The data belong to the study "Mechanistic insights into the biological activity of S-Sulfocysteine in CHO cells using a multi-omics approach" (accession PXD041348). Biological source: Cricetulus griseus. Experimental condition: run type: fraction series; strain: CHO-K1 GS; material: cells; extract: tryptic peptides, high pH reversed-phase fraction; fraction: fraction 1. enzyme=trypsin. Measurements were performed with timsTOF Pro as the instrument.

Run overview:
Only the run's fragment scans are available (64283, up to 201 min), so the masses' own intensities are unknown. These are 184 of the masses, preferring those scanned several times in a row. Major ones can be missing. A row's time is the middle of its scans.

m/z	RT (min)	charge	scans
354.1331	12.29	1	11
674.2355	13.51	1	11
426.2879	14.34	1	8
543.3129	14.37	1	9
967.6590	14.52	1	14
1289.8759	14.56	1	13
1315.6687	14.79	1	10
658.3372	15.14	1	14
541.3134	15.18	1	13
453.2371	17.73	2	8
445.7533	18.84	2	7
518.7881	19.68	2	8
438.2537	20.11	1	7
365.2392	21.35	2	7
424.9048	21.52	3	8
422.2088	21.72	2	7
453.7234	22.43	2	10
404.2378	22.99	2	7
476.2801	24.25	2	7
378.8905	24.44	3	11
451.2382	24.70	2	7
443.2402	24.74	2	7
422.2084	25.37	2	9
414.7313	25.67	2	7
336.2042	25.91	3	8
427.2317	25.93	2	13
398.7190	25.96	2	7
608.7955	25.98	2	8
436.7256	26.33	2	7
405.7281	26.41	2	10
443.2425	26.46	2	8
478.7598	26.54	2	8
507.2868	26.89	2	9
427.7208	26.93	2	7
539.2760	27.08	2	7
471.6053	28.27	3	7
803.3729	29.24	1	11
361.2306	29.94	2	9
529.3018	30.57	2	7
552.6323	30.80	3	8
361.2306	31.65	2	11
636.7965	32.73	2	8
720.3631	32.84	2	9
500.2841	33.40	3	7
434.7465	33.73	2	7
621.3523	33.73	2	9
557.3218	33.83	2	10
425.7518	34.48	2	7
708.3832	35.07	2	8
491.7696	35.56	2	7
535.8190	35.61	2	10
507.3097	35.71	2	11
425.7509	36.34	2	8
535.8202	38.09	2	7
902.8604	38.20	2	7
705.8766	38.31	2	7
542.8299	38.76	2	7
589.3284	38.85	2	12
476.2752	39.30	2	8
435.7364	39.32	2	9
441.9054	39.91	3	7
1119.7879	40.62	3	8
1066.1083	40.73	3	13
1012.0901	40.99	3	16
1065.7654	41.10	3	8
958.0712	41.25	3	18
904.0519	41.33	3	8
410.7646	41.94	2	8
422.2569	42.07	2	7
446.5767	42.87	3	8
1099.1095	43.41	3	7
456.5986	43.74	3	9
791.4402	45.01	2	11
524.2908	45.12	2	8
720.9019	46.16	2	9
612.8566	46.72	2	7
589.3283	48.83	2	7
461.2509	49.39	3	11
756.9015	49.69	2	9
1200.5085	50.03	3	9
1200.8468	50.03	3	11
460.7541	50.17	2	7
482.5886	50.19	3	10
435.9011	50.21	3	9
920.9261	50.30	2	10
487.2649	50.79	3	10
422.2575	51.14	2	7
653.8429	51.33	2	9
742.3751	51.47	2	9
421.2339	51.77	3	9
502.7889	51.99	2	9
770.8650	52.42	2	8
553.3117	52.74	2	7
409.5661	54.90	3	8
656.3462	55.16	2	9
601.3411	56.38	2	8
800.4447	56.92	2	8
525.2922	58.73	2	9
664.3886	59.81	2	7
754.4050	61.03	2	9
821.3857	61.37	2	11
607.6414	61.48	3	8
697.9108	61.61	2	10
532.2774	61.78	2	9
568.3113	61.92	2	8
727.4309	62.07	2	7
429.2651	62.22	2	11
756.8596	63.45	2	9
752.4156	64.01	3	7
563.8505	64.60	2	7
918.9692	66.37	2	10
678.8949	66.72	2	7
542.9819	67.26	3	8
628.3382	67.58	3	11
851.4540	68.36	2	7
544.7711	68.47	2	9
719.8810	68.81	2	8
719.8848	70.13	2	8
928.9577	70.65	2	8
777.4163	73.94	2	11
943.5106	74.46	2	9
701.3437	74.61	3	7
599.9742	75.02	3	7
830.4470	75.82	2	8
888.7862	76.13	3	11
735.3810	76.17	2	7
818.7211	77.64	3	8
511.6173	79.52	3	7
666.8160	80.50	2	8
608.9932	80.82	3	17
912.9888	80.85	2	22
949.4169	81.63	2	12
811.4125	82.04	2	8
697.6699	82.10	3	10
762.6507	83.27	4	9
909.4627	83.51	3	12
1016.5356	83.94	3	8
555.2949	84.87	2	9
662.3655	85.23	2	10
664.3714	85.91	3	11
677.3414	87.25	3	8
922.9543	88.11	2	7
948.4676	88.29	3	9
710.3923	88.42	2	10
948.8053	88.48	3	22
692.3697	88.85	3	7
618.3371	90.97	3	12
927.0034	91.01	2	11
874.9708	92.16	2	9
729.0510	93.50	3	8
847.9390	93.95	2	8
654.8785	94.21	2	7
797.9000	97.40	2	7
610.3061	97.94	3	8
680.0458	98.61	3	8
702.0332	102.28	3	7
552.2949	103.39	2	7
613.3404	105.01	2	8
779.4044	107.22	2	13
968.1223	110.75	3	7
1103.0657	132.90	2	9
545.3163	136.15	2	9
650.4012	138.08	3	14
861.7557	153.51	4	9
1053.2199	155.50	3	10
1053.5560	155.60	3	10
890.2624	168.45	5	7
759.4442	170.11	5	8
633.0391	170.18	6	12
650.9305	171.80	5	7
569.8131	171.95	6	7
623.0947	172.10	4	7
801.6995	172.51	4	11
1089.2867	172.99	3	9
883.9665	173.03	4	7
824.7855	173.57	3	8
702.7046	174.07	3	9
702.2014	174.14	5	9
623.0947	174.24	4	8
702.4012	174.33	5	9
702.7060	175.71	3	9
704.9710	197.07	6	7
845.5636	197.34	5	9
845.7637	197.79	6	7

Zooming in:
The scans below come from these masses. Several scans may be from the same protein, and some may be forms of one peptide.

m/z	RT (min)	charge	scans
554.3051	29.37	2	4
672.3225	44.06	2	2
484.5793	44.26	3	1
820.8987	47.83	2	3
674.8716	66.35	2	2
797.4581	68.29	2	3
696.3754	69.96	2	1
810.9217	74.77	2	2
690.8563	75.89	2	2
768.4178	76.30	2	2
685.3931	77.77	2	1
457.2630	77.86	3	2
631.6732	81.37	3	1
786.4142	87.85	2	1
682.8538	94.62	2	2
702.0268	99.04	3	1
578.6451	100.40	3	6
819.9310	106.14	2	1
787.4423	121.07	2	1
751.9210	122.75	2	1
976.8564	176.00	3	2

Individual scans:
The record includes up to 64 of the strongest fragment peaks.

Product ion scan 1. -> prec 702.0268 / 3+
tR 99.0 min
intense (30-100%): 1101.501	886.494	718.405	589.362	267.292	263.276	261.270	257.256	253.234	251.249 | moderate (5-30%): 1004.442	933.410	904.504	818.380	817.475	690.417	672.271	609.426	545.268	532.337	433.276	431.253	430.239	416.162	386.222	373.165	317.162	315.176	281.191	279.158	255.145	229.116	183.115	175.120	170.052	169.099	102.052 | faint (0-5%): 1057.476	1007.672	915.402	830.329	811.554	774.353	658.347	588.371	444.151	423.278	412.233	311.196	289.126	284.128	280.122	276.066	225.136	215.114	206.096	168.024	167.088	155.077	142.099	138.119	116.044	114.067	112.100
Rank 1: (tmtpro)-QVGEVSVPADC(cam)LDGTPR (prob. 99%)
Fragment annotation:
175.120,y1
430.239,y4
545.268,y5
658.347,y6
818.380,y7
933.410,y8
1004.442,y9
1101.501,y10
433.276,b1
532.337,b2
589.362,b3
718.405,b4
817.475,b5
904.504,b6
255.145,y2-NH3
412.233,y4-H2O
915.402,y8-H2O
886.494,b6-H2O
229.116,internal-EV
276.066,internal-DC(cam)
444.151,internal-PADC(cam)

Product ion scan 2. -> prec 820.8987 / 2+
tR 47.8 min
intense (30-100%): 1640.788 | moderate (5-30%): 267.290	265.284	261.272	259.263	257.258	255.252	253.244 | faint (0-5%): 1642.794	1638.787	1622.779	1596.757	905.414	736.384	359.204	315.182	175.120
Rank 1: (tmtpro)-TGTGDVATC(cam)DSPR (prob. 90%)
Fragment annotation:
175.120,y1
359.204,y3
905.414,y8
736.384,b5
1640.788,p

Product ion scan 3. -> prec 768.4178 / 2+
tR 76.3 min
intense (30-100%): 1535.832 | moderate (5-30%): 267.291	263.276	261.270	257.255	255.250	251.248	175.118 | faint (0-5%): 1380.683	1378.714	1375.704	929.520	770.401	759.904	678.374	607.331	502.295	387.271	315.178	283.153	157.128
Rank 1: (tmtpro)-SSQALNEDIVR (prob. 90%)
Fragment annotation:
175.118,y1
387.271,y3
502.295,y4
929.520,y8
607.331,b3
678.374,b4
759.904,p-NH3^2
1535.832,p

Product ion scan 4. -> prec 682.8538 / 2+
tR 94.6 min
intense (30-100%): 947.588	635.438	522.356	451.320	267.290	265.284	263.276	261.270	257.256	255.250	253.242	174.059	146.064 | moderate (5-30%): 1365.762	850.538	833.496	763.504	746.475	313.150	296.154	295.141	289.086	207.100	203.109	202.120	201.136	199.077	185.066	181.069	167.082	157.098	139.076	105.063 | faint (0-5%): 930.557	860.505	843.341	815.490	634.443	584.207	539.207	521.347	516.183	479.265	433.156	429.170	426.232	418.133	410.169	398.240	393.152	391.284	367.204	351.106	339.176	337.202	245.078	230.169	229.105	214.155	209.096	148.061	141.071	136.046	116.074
Rank 1: (ac)-MDEPSQLAK(tmtpro) (prob. 99%)
Fragment annotation:
451.320,y1
522.356,y2
635.438,y3
763.504,y4
850.538,y5
947.588,y6
174.059,b1
289.086,b2
418.133,b3
843.341,b7
746.475,y4-NH3
833.496,y5-NH3
930.557,y6-NH3
584.207,b5-H2O
146.064,a1
295.141,internal-PSQ-H2O
313.150,internal-PSQ

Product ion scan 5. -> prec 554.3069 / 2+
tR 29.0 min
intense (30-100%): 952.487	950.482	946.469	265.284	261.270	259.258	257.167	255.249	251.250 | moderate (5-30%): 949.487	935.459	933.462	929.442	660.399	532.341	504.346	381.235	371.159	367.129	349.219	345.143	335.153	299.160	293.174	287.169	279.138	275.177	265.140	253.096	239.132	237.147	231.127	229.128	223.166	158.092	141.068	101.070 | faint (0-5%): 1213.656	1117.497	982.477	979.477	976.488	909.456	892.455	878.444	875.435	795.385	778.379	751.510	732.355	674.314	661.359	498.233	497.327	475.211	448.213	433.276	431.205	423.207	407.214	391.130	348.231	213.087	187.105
Rank 1: (tmtpro)-QVQGSER (prob. 35%); or (tmtpro)-AGVQTGDR (prob. 25%)
Fragment annotation (best match):
448.213,y4
433.276,b1
532.341,b2
660.399,b3
158.092,y1-NH3
504.346,a2
101.070,Q immonium

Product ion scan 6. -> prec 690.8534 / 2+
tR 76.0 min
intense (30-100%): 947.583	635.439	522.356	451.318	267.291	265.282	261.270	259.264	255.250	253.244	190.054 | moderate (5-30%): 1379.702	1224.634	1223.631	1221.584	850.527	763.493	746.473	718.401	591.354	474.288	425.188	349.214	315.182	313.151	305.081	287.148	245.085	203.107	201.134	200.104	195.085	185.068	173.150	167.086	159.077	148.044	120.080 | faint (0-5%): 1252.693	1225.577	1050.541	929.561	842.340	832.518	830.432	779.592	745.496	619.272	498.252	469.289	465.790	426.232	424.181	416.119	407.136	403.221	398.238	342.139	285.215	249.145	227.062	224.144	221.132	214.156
Relative to scan 4, this peptide measures about 16.00 Da heavier. The peaks in common include that scan's y1, y2, y3, y4, y5 and y6. Moved by the same mass: scan 4's b1 to 190.054, b2 to 305.081.
Rank 1: (ac)-M(ox)DEPSQLAK(tmtpro) (prob. 99%)
Fragment annotation:
451.318,y1
522.356,y2
635.439,y3
763.493,y4
850.527,y5
947.583,y6
474.288,y6^2
190.054,b1
305.081,b2
746.473,y4-NH3
832.518,y5-H2O
929.561,y6-H2O
313.151,internal-PSQ
426.232,internal-PSQL

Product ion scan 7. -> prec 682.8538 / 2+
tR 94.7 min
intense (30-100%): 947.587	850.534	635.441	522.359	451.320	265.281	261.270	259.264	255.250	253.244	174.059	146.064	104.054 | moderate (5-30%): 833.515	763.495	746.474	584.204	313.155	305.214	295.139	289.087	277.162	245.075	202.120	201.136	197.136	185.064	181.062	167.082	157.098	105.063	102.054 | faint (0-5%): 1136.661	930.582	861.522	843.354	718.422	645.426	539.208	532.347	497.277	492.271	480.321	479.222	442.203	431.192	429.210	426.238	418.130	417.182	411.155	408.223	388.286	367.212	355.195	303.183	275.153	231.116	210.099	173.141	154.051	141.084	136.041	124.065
Same precursor as scan 4 and at about the same time. Recurring here: that scan's b3, b7, y1, y2, y3, y4, y5 and y6.
Rank 1: (ac)-MDEPSQLAK(tmtpro) (prob. 99%)
Fragment annotation:
451.320,y1
522.359,y2
635.441,y3
763.495,y4
850.534,y5
947.587,y6
174.059,b1
289.087,b2
418.130,b3
843.354,b7
746.474,y4-NH3
833.515,y5-NH3
584.204,b5-H2O
146.064,a1
245.075,internal-DE
426.238,internal-PSQL
497.277,internal-PSQLA
102.054,E immonium
104.054,M immonium
305.214,intact tag

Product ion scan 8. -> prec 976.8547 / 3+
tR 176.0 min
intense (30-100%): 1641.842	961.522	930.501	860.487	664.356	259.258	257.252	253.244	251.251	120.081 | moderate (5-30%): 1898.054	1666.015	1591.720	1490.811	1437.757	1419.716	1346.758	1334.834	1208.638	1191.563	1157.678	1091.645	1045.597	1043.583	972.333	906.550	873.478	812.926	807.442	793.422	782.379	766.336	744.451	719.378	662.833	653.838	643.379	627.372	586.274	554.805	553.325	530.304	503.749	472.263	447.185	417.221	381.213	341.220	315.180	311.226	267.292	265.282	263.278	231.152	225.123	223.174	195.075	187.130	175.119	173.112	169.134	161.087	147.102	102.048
Rank 1: (tmtpro)-SSGQPVTFTDIFGMLIGETLIQNR (prob. 99%)
Fragment annotation:
175.119,y1
417.221,y3
530.304,y4
643.379,y5
873.478,y7
930.501,y8
1043.583,y9
664.356,b4
860.487,b6
961.522,b7
1437.757,b11
1641.842,b13
120.081,F immonium

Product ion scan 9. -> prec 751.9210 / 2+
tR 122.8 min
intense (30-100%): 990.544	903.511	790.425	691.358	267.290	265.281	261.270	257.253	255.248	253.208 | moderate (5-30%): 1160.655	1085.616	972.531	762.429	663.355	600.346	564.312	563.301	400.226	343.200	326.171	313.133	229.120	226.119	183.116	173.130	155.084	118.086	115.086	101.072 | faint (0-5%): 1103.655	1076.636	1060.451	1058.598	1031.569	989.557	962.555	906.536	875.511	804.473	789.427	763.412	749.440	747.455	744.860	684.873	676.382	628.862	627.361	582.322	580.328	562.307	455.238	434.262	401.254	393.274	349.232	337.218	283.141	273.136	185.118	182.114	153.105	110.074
Rank 1: (tmtpro)-EEQVISLGPQV (prob. 99%)
Fragment annotation:
118.086,y1
343.200,y3
400.226,y4
600.346,y6
434.262,b1
563.301,b2
691.358,b3
790.425,b4
903.511,b5
990.544,b6
1160.655,b8
229.120,y2-NH3
326.171,y3-NH3
582.322,y6-H2O
972.531,b6-H2O
1085.616,b7-H2O
663.355,a3
762.429,a4
962.555,a6
283.141,internal-GPQ
101.072,Q immonium

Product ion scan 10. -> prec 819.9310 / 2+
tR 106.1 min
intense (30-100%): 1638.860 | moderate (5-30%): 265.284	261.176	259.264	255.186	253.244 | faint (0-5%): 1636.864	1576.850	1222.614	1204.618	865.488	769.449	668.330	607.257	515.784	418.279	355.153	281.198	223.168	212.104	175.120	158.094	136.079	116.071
Rank 1: (tmtpro)-LSEYPNVDELR (prob. 60%)
Fragment annotation:
175.120,y1
1222.614,b8
158.094,y1-NH3
1204.618,b8-H2O
1638.860,p

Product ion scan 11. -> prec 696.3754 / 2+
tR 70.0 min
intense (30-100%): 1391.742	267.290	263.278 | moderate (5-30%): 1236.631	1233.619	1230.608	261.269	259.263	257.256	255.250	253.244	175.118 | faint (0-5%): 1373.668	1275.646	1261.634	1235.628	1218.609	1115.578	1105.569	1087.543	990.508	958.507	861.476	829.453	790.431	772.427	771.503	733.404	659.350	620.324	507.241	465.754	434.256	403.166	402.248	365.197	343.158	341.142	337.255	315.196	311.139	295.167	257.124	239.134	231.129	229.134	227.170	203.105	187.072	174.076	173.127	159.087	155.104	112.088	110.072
Rank 1: (tmtpro)-EEGLGAENLR (prob. 90%)
Fragment annotation:
175.118,y1
402.248,y3
659.350,y6
772.427,y7
829.453,y8
958.507,y9
434.256,b1
620.324,b3
733.404,b4
790.431,b5
861.476,b6
990.508,b7
1087.543,b8-NH3
1391.742,p
112.088,R-NH3 immonium

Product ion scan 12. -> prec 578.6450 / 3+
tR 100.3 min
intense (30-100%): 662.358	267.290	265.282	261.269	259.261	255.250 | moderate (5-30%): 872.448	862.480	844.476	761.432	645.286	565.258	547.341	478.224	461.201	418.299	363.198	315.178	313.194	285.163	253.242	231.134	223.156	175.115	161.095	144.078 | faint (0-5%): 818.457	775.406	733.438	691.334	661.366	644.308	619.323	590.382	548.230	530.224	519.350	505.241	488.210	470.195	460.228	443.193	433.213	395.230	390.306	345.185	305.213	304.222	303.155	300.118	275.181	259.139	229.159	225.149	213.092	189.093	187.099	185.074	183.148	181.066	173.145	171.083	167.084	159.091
Rank 1: (tmtpro)-IEDVTPIPSDSTR (prob. 99%)
Fragment annotation:
363.198,y3
478.224,y4
565.258,y5
872.448,y8
418.299,b1
547.341,b2
662.358,b3
761.432,b4
862.480,b5
259.139,y2-NH3
345.185,y3-H2O
461.201,y4-NH3
548.230,y5-NH3
644.308,y6-H2O
645.286,y6-NH3
844.476,b5-H2O
390.306,a1
519.350,a2
733.438,a4
300.118,internal-PSD
395.230,internal-PIPS
305.213,intact tag

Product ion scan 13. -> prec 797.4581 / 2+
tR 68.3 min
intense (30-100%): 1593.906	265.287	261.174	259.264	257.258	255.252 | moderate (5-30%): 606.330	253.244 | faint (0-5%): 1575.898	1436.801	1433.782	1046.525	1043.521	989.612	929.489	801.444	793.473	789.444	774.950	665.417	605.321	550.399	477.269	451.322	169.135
Rank 1: (tmtpro)-GDQPVQDVK(tmtpro) (prob. 90%)
Fragment annotation:
451.322,y1
550.399,y2
665.417,y3
793.473,y4
989.612,y6
477.269,b2
605.321,b3
801.444,b5
929.489,b6
1593.906,p

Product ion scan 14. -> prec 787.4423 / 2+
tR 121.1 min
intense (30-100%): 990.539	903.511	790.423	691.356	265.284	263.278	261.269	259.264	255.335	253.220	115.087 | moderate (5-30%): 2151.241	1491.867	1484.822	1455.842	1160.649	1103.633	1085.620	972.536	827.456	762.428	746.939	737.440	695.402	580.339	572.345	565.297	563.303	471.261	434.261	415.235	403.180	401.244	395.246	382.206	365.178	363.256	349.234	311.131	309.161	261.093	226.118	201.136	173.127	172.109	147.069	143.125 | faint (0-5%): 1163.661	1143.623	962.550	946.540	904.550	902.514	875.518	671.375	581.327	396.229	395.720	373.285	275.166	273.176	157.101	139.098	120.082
Relative to scan 9, this peptide measures about 71.04 Da heavier. The peaks in common include scan 9's b1, b2, b3, b4, b5, b6 and b8. Moved by the same mass: that scan's y4 to 471.261 (y5 here), y6 to 671.375 (y7 here).
Rank 1: (tmtpro)-EEQVISLGPQVA (prob. 99%)
Fragment annotation:
471.261,y5
671.375,y7
434.261,b1
563.303,b2
691.356,b3
790.423,b4
903.511,b5
990.539,b6
1103.633,b7
1160.649,b8
1484.822,b11
972.536,b6-H2O
1085.620,b7-H2O
1143.623,b8-NH3
762.428,a4
875.518,a5
962.550,a6
382.206,internal-GPQV

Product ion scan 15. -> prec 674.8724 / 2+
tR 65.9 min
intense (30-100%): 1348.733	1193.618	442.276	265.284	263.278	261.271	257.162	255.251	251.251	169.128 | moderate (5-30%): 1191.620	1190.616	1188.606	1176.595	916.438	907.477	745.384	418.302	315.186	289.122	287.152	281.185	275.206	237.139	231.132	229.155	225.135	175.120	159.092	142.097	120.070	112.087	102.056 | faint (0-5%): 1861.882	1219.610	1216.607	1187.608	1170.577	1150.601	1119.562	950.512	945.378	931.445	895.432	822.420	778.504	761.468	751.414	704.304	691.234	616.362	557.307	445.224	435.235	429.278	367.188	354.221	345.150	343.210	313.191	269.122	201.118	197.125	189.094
Rank 1: (tmtpro)-LSGTEDAPVR (prob. 90%)
Fragment annotation:
175.120,y1
442.276,y4
557.307,y5
931.445,y9
418.302,b1
907.477,b6
257.162,y2-NH3
354.221,y3-NH3
102.056,E immonium
112.087,R-NH3 immonium

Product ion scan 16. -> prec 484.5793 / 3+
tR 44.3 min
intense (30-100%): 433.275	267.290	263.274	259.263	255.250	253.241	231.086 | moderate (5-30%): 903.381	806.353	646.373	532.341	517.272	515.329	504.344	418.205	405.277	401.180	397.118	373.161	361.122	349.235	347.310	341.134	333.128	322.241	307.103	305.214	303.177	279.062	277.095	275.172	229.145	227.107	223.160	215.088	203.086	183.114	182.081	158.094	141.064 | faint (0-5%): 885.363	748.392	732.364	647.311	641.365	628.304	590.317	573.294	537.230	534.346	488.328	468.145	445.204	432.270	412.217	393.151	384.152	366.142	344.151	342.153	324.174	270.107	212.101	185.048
Rank 1: (tmtpro)-QVNC(cam)EVDQR (prob. 99%)
Fragment annotation:
303.177,y2
418.205,y3
517.272,y4
806.353,y6
433.275,b1
532.341,b2
158.094,y1-NH3
401.180,y3-NH3
628.304,y5-H2O
405.277,a1
504.344,a2
305.214,intact tag

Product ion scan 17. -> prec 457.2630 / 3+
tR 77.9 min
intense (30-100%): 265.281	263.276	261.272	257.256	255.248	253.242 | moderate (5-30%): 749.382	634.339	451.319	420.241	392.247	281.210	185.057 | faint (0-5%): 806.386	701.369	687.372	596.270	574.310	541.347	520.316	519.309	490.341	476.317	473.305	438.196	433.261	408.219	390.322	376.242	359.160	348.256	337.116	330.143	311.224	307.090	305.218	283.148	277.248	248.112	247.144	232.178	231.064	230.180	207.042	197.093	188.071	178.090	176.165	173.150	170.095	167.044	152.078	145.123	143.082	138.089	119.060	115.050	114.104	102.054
Rank 1: (tmtpro)-DVDDGLK(tmtpro) (prob. 90%)
Fragment annotation:
451.319,y1
420.241,b1
519.309,b2
634.339,b3
806.386,b5
392.247,a1

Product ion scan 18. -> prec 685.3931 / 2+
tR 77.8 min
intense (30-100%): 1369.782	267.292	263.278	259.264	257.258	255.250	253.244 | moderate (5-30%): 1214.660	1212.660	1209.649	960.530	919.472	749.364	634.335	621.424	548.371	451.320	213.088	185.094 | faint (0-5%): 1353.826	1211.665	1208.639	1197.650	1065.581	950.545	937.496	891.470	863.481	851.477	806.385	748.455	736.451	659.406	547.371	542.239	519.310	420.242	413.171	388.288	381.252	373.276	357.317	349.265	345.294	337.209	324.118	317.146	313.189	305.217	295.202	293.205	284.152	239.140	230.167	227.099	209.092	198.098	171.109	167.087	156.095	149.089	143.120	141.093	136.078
The same neutral mass as scan 17, in a different charge state and at about the same time. The peaks in common include that scan's b1, b2, b3, b5 and y1.
Rank 1: (tmtpro)-DVDDGLK(tmtpro) (prob. 90%)
Fragment annotation:
451.320,y1
621.424,y3
736.451,y4
851.477,y5
950.545,y6
420.242,b1
519.310,b2
634.335,b3
749.364,b4
806.385,b5
919.472,b6
547.371,y2-NH3
891.470,a6
1369.782,p
305.217,intact tag

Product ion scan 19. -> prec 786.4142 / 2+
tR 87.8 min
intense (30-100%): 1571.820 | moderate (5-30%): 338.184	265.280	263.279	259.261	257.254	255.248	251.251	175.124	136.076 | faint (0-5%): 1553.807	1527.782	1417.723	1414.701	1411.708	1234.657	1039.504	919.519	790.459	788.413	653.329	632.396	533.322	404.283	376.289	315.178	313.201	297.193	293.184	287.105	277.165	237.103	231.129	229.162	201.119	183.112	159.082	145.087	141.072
Rank 1: (tmtpro)-VEVGTEVTDYR (prob. 90%)
Fragment annotation:
338.184,y2
653.329,y5
1039.504,y9
404.283,b1
533.322,b2
632.396,b3
790.459,b5
919.519,b6
1234.657,b9
376.289,a1
1571.820,p
136.076,Y immonium

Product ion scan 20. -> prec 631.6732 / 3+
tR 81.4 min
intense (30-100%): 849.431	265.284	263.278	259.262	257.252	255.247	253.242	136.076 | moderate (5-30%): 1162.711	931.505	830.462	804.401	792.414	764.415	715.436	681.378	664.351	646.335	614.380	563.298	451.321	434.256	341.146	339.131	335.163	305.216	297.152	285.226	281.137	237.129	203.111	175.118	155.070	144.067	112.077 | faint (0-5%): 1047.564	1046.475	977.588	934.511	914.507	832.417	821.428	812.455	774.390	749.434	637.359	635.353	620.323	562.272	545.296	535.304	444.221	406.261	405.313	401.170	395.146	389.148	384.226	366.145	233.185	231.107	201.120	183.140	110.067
Rank 1: (tmtpro)-EETQGITDTYK(tmtpro) (prob. 99%)
Fragment annotation:
451.321,y1
614.380,y2
715.436,y3
830.462,y4
931.505,y5
434.256,b1
563.298,b2
664.351,b3
792.414,b4
849.431,b5
812.455,y4-H2O
545.296,b2-H2O
646.335,b3-H2O
774.390,b4-H2O
832.417,b5-NH3
406.261,a1
535.304,a2
764.415,a4
136.076,Y immonium
305.216,intact tag

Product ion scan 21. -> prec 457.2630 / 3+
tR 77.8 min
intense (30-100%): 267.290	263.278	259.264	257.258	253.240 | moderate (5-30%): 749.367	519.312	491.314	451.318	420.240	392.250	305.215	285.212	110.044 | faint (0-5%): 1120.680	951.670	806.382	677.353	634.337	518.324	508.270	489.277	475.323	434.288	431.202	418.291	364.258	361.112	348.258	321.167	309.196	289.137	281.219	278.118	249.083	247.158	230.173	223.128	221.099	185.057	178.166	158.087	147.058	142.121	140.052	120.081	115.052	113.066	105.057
The same precursor as scan 17 and at about the same time. Shared peaks include scan 17's b1, b2, b3, b5 and y1.
Rank 1: (tmtpro)-DVDDGLK(tmtpro) (prob. 90%)
Fragment annotation:
451.318,y1
420.240,b1
519.312,b2
634.337,b3
749.367,b4
806.382,b5
434.288,y1-NH3
392.250,a1
491.314,a2
305.215,intact tag

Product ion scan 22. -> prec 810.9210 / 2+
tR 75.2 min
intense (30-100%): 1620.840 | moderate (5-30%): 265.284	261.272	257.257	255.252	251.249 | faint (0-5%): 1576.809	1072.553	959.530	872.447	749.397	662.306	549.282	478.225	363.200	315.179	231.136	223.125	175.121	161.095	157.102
Against scan 12, the neutral mass is about 113.09 Da lighter. Shared peaks include that scan's y3, y4 and y8. Moved by the same mass: scan 12's b3 to 549.282 (b2 here), b5 to 749.397 (b4 here).
Rank 1: (tmtpro)-EDVTPIPSDSTR (prob. 90%)
Fragment annotation:
175.121,y1
363.200,y3
478.225,y4
662.306,y6
872.447,y8
1072.553,y10
549.282,b2
749.397,b4
959.530,b6
1620.840,p

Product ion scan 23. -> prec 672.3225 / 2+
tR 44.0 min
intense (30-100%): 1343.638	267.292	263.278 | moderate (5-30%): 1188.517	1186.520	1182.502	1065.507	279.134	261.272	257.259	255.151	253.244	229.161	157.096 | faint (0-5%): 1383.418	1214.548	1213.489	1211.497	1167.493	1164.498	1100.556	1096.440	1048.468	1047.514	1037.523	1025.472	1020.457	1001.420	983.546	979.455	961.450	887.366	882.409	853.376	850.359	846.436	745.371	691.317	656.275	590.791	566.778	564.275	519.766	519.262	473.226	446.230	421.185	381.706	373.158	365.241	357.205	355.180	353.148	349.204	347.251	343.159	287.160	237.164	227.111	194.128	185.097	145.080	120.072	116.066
Rank 1: (tmtpro)-ADRDESSPY (prob. 45%)
Fragment annotation:
279.134,y2
853.376,y7
381.706,b4^2
446.230,b5^2
1065.507,b7
745.371,b4-NH3
961.450,b6-NH3
1047.514,b7-H2O
1048.468,b7-NH3
1037.523,a7
1343.638,p

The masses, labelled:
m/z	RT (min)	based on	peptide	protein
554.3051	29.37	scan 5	(tmtpro)-QVQGSER (only a guess)	-
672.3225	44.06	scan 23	(tmtpro)-ADRDESSPY (only a guess)	RPS14, if the peptide is right
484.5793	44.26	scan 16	(tmtpro)-QVNC(cam)EVDQR	Acaca
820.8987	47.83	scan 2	(tmtpro)-TGTGDVATC(cam)DSPR	Rho guanine nucleotide exchange factor 12 (A0A061I7K2)
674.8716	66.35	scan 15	(tmtpro)-LSGTEDAPVR	Kif7
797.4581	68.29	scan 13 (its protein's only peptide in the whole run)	(tmtpro)-GDQPVQDVK(tmtpro)	Rabepk (rests on one peptide)
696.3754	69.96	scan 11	(tmtpro)-EEGLGAENLR	Acaca
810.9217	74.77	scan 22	(tmtpro)-EDVTPIPSDSTR	RPS14
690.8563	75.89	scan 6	(ac)-M(ox)DEPSQLAK(tmtpro)	Acaca
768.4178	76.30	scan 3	(tmtpro)-SSQALNEDIVR	Kif7
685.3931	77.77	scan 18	(tmtpro)-DVDDGLK(tmtpro)	Acaca
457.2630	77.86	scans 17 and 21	(tmtpro)-DVDDGLK(tmtpro)	Acaca
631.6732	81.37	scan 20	(tmtpro)-EETQGITDTYK(tmtpro)	Slc33a1
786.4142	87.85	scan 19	(tmtpro)-VEVGTEVTDYR	Acaca
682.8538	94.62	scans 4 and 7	(ac)-MDEPSQLAK(tmtpro)	Acaca
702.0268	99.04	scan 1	(tmtpro)-QVGEVSVPADC(cam)LDGTPR	Rho guanine nucleotide exchange factor 12 (A0A061I7K2)
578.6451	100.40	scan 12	(tmtpro)-IEDVTPIPSDSTR	RPS14
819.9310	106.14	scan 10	(tmtpro)-LSEYPNVDELR (uncertain)	Rho guanine nucleotide exchange factor 12 (A0A061I7K2), if the peptide is right
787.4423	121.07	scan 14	(tmtpro)-EEQVISLGPQVA	RPS14
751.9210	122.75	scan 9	(tmtpro)-EEQVISLGPQV	RPS14
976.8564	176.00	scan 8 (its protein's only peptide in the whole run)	(tmtpro)-SSGQPVTFTDIFGMLIGETLIQNR	Pla2g4a (rests on one peptide)

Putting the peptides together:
- Scans 1 and 2: 2 peptides of Rho guanine nucleotide exchange factor 12 (H671_4g13247, A0A061I7K2). These scans cover residues 689-705 and 1316-1328 of its 1625 residues. Scan 10 may belong here too.
- Scans 3 and 15: 2 peptides of Kinesin-like protein KIF7 isoform X2 (Kif7, A0A9J7FNA5). These scans cover residues 8-17 and 962-972 of its 1342 residues.
- Scans 4, 6, 7, 11, 16, 17, 18, 19 and 21: 5 peptides of Acetyl-CoA carboxylase 1 (Acaca, A0A8C2N3F7). These scans cover residues 39-47, 331-337, 1377-1385, 1448-1458 and 1827-1836 of its 2384 residues.
- Scans 9, 12, 14 and 22: 4 peptides of Small ribosomal subunit protein uS11 (RPS14, P62265). These scans cover residues 11-22 and 129-141 of its 151 residues. Scan 23 may belong here too.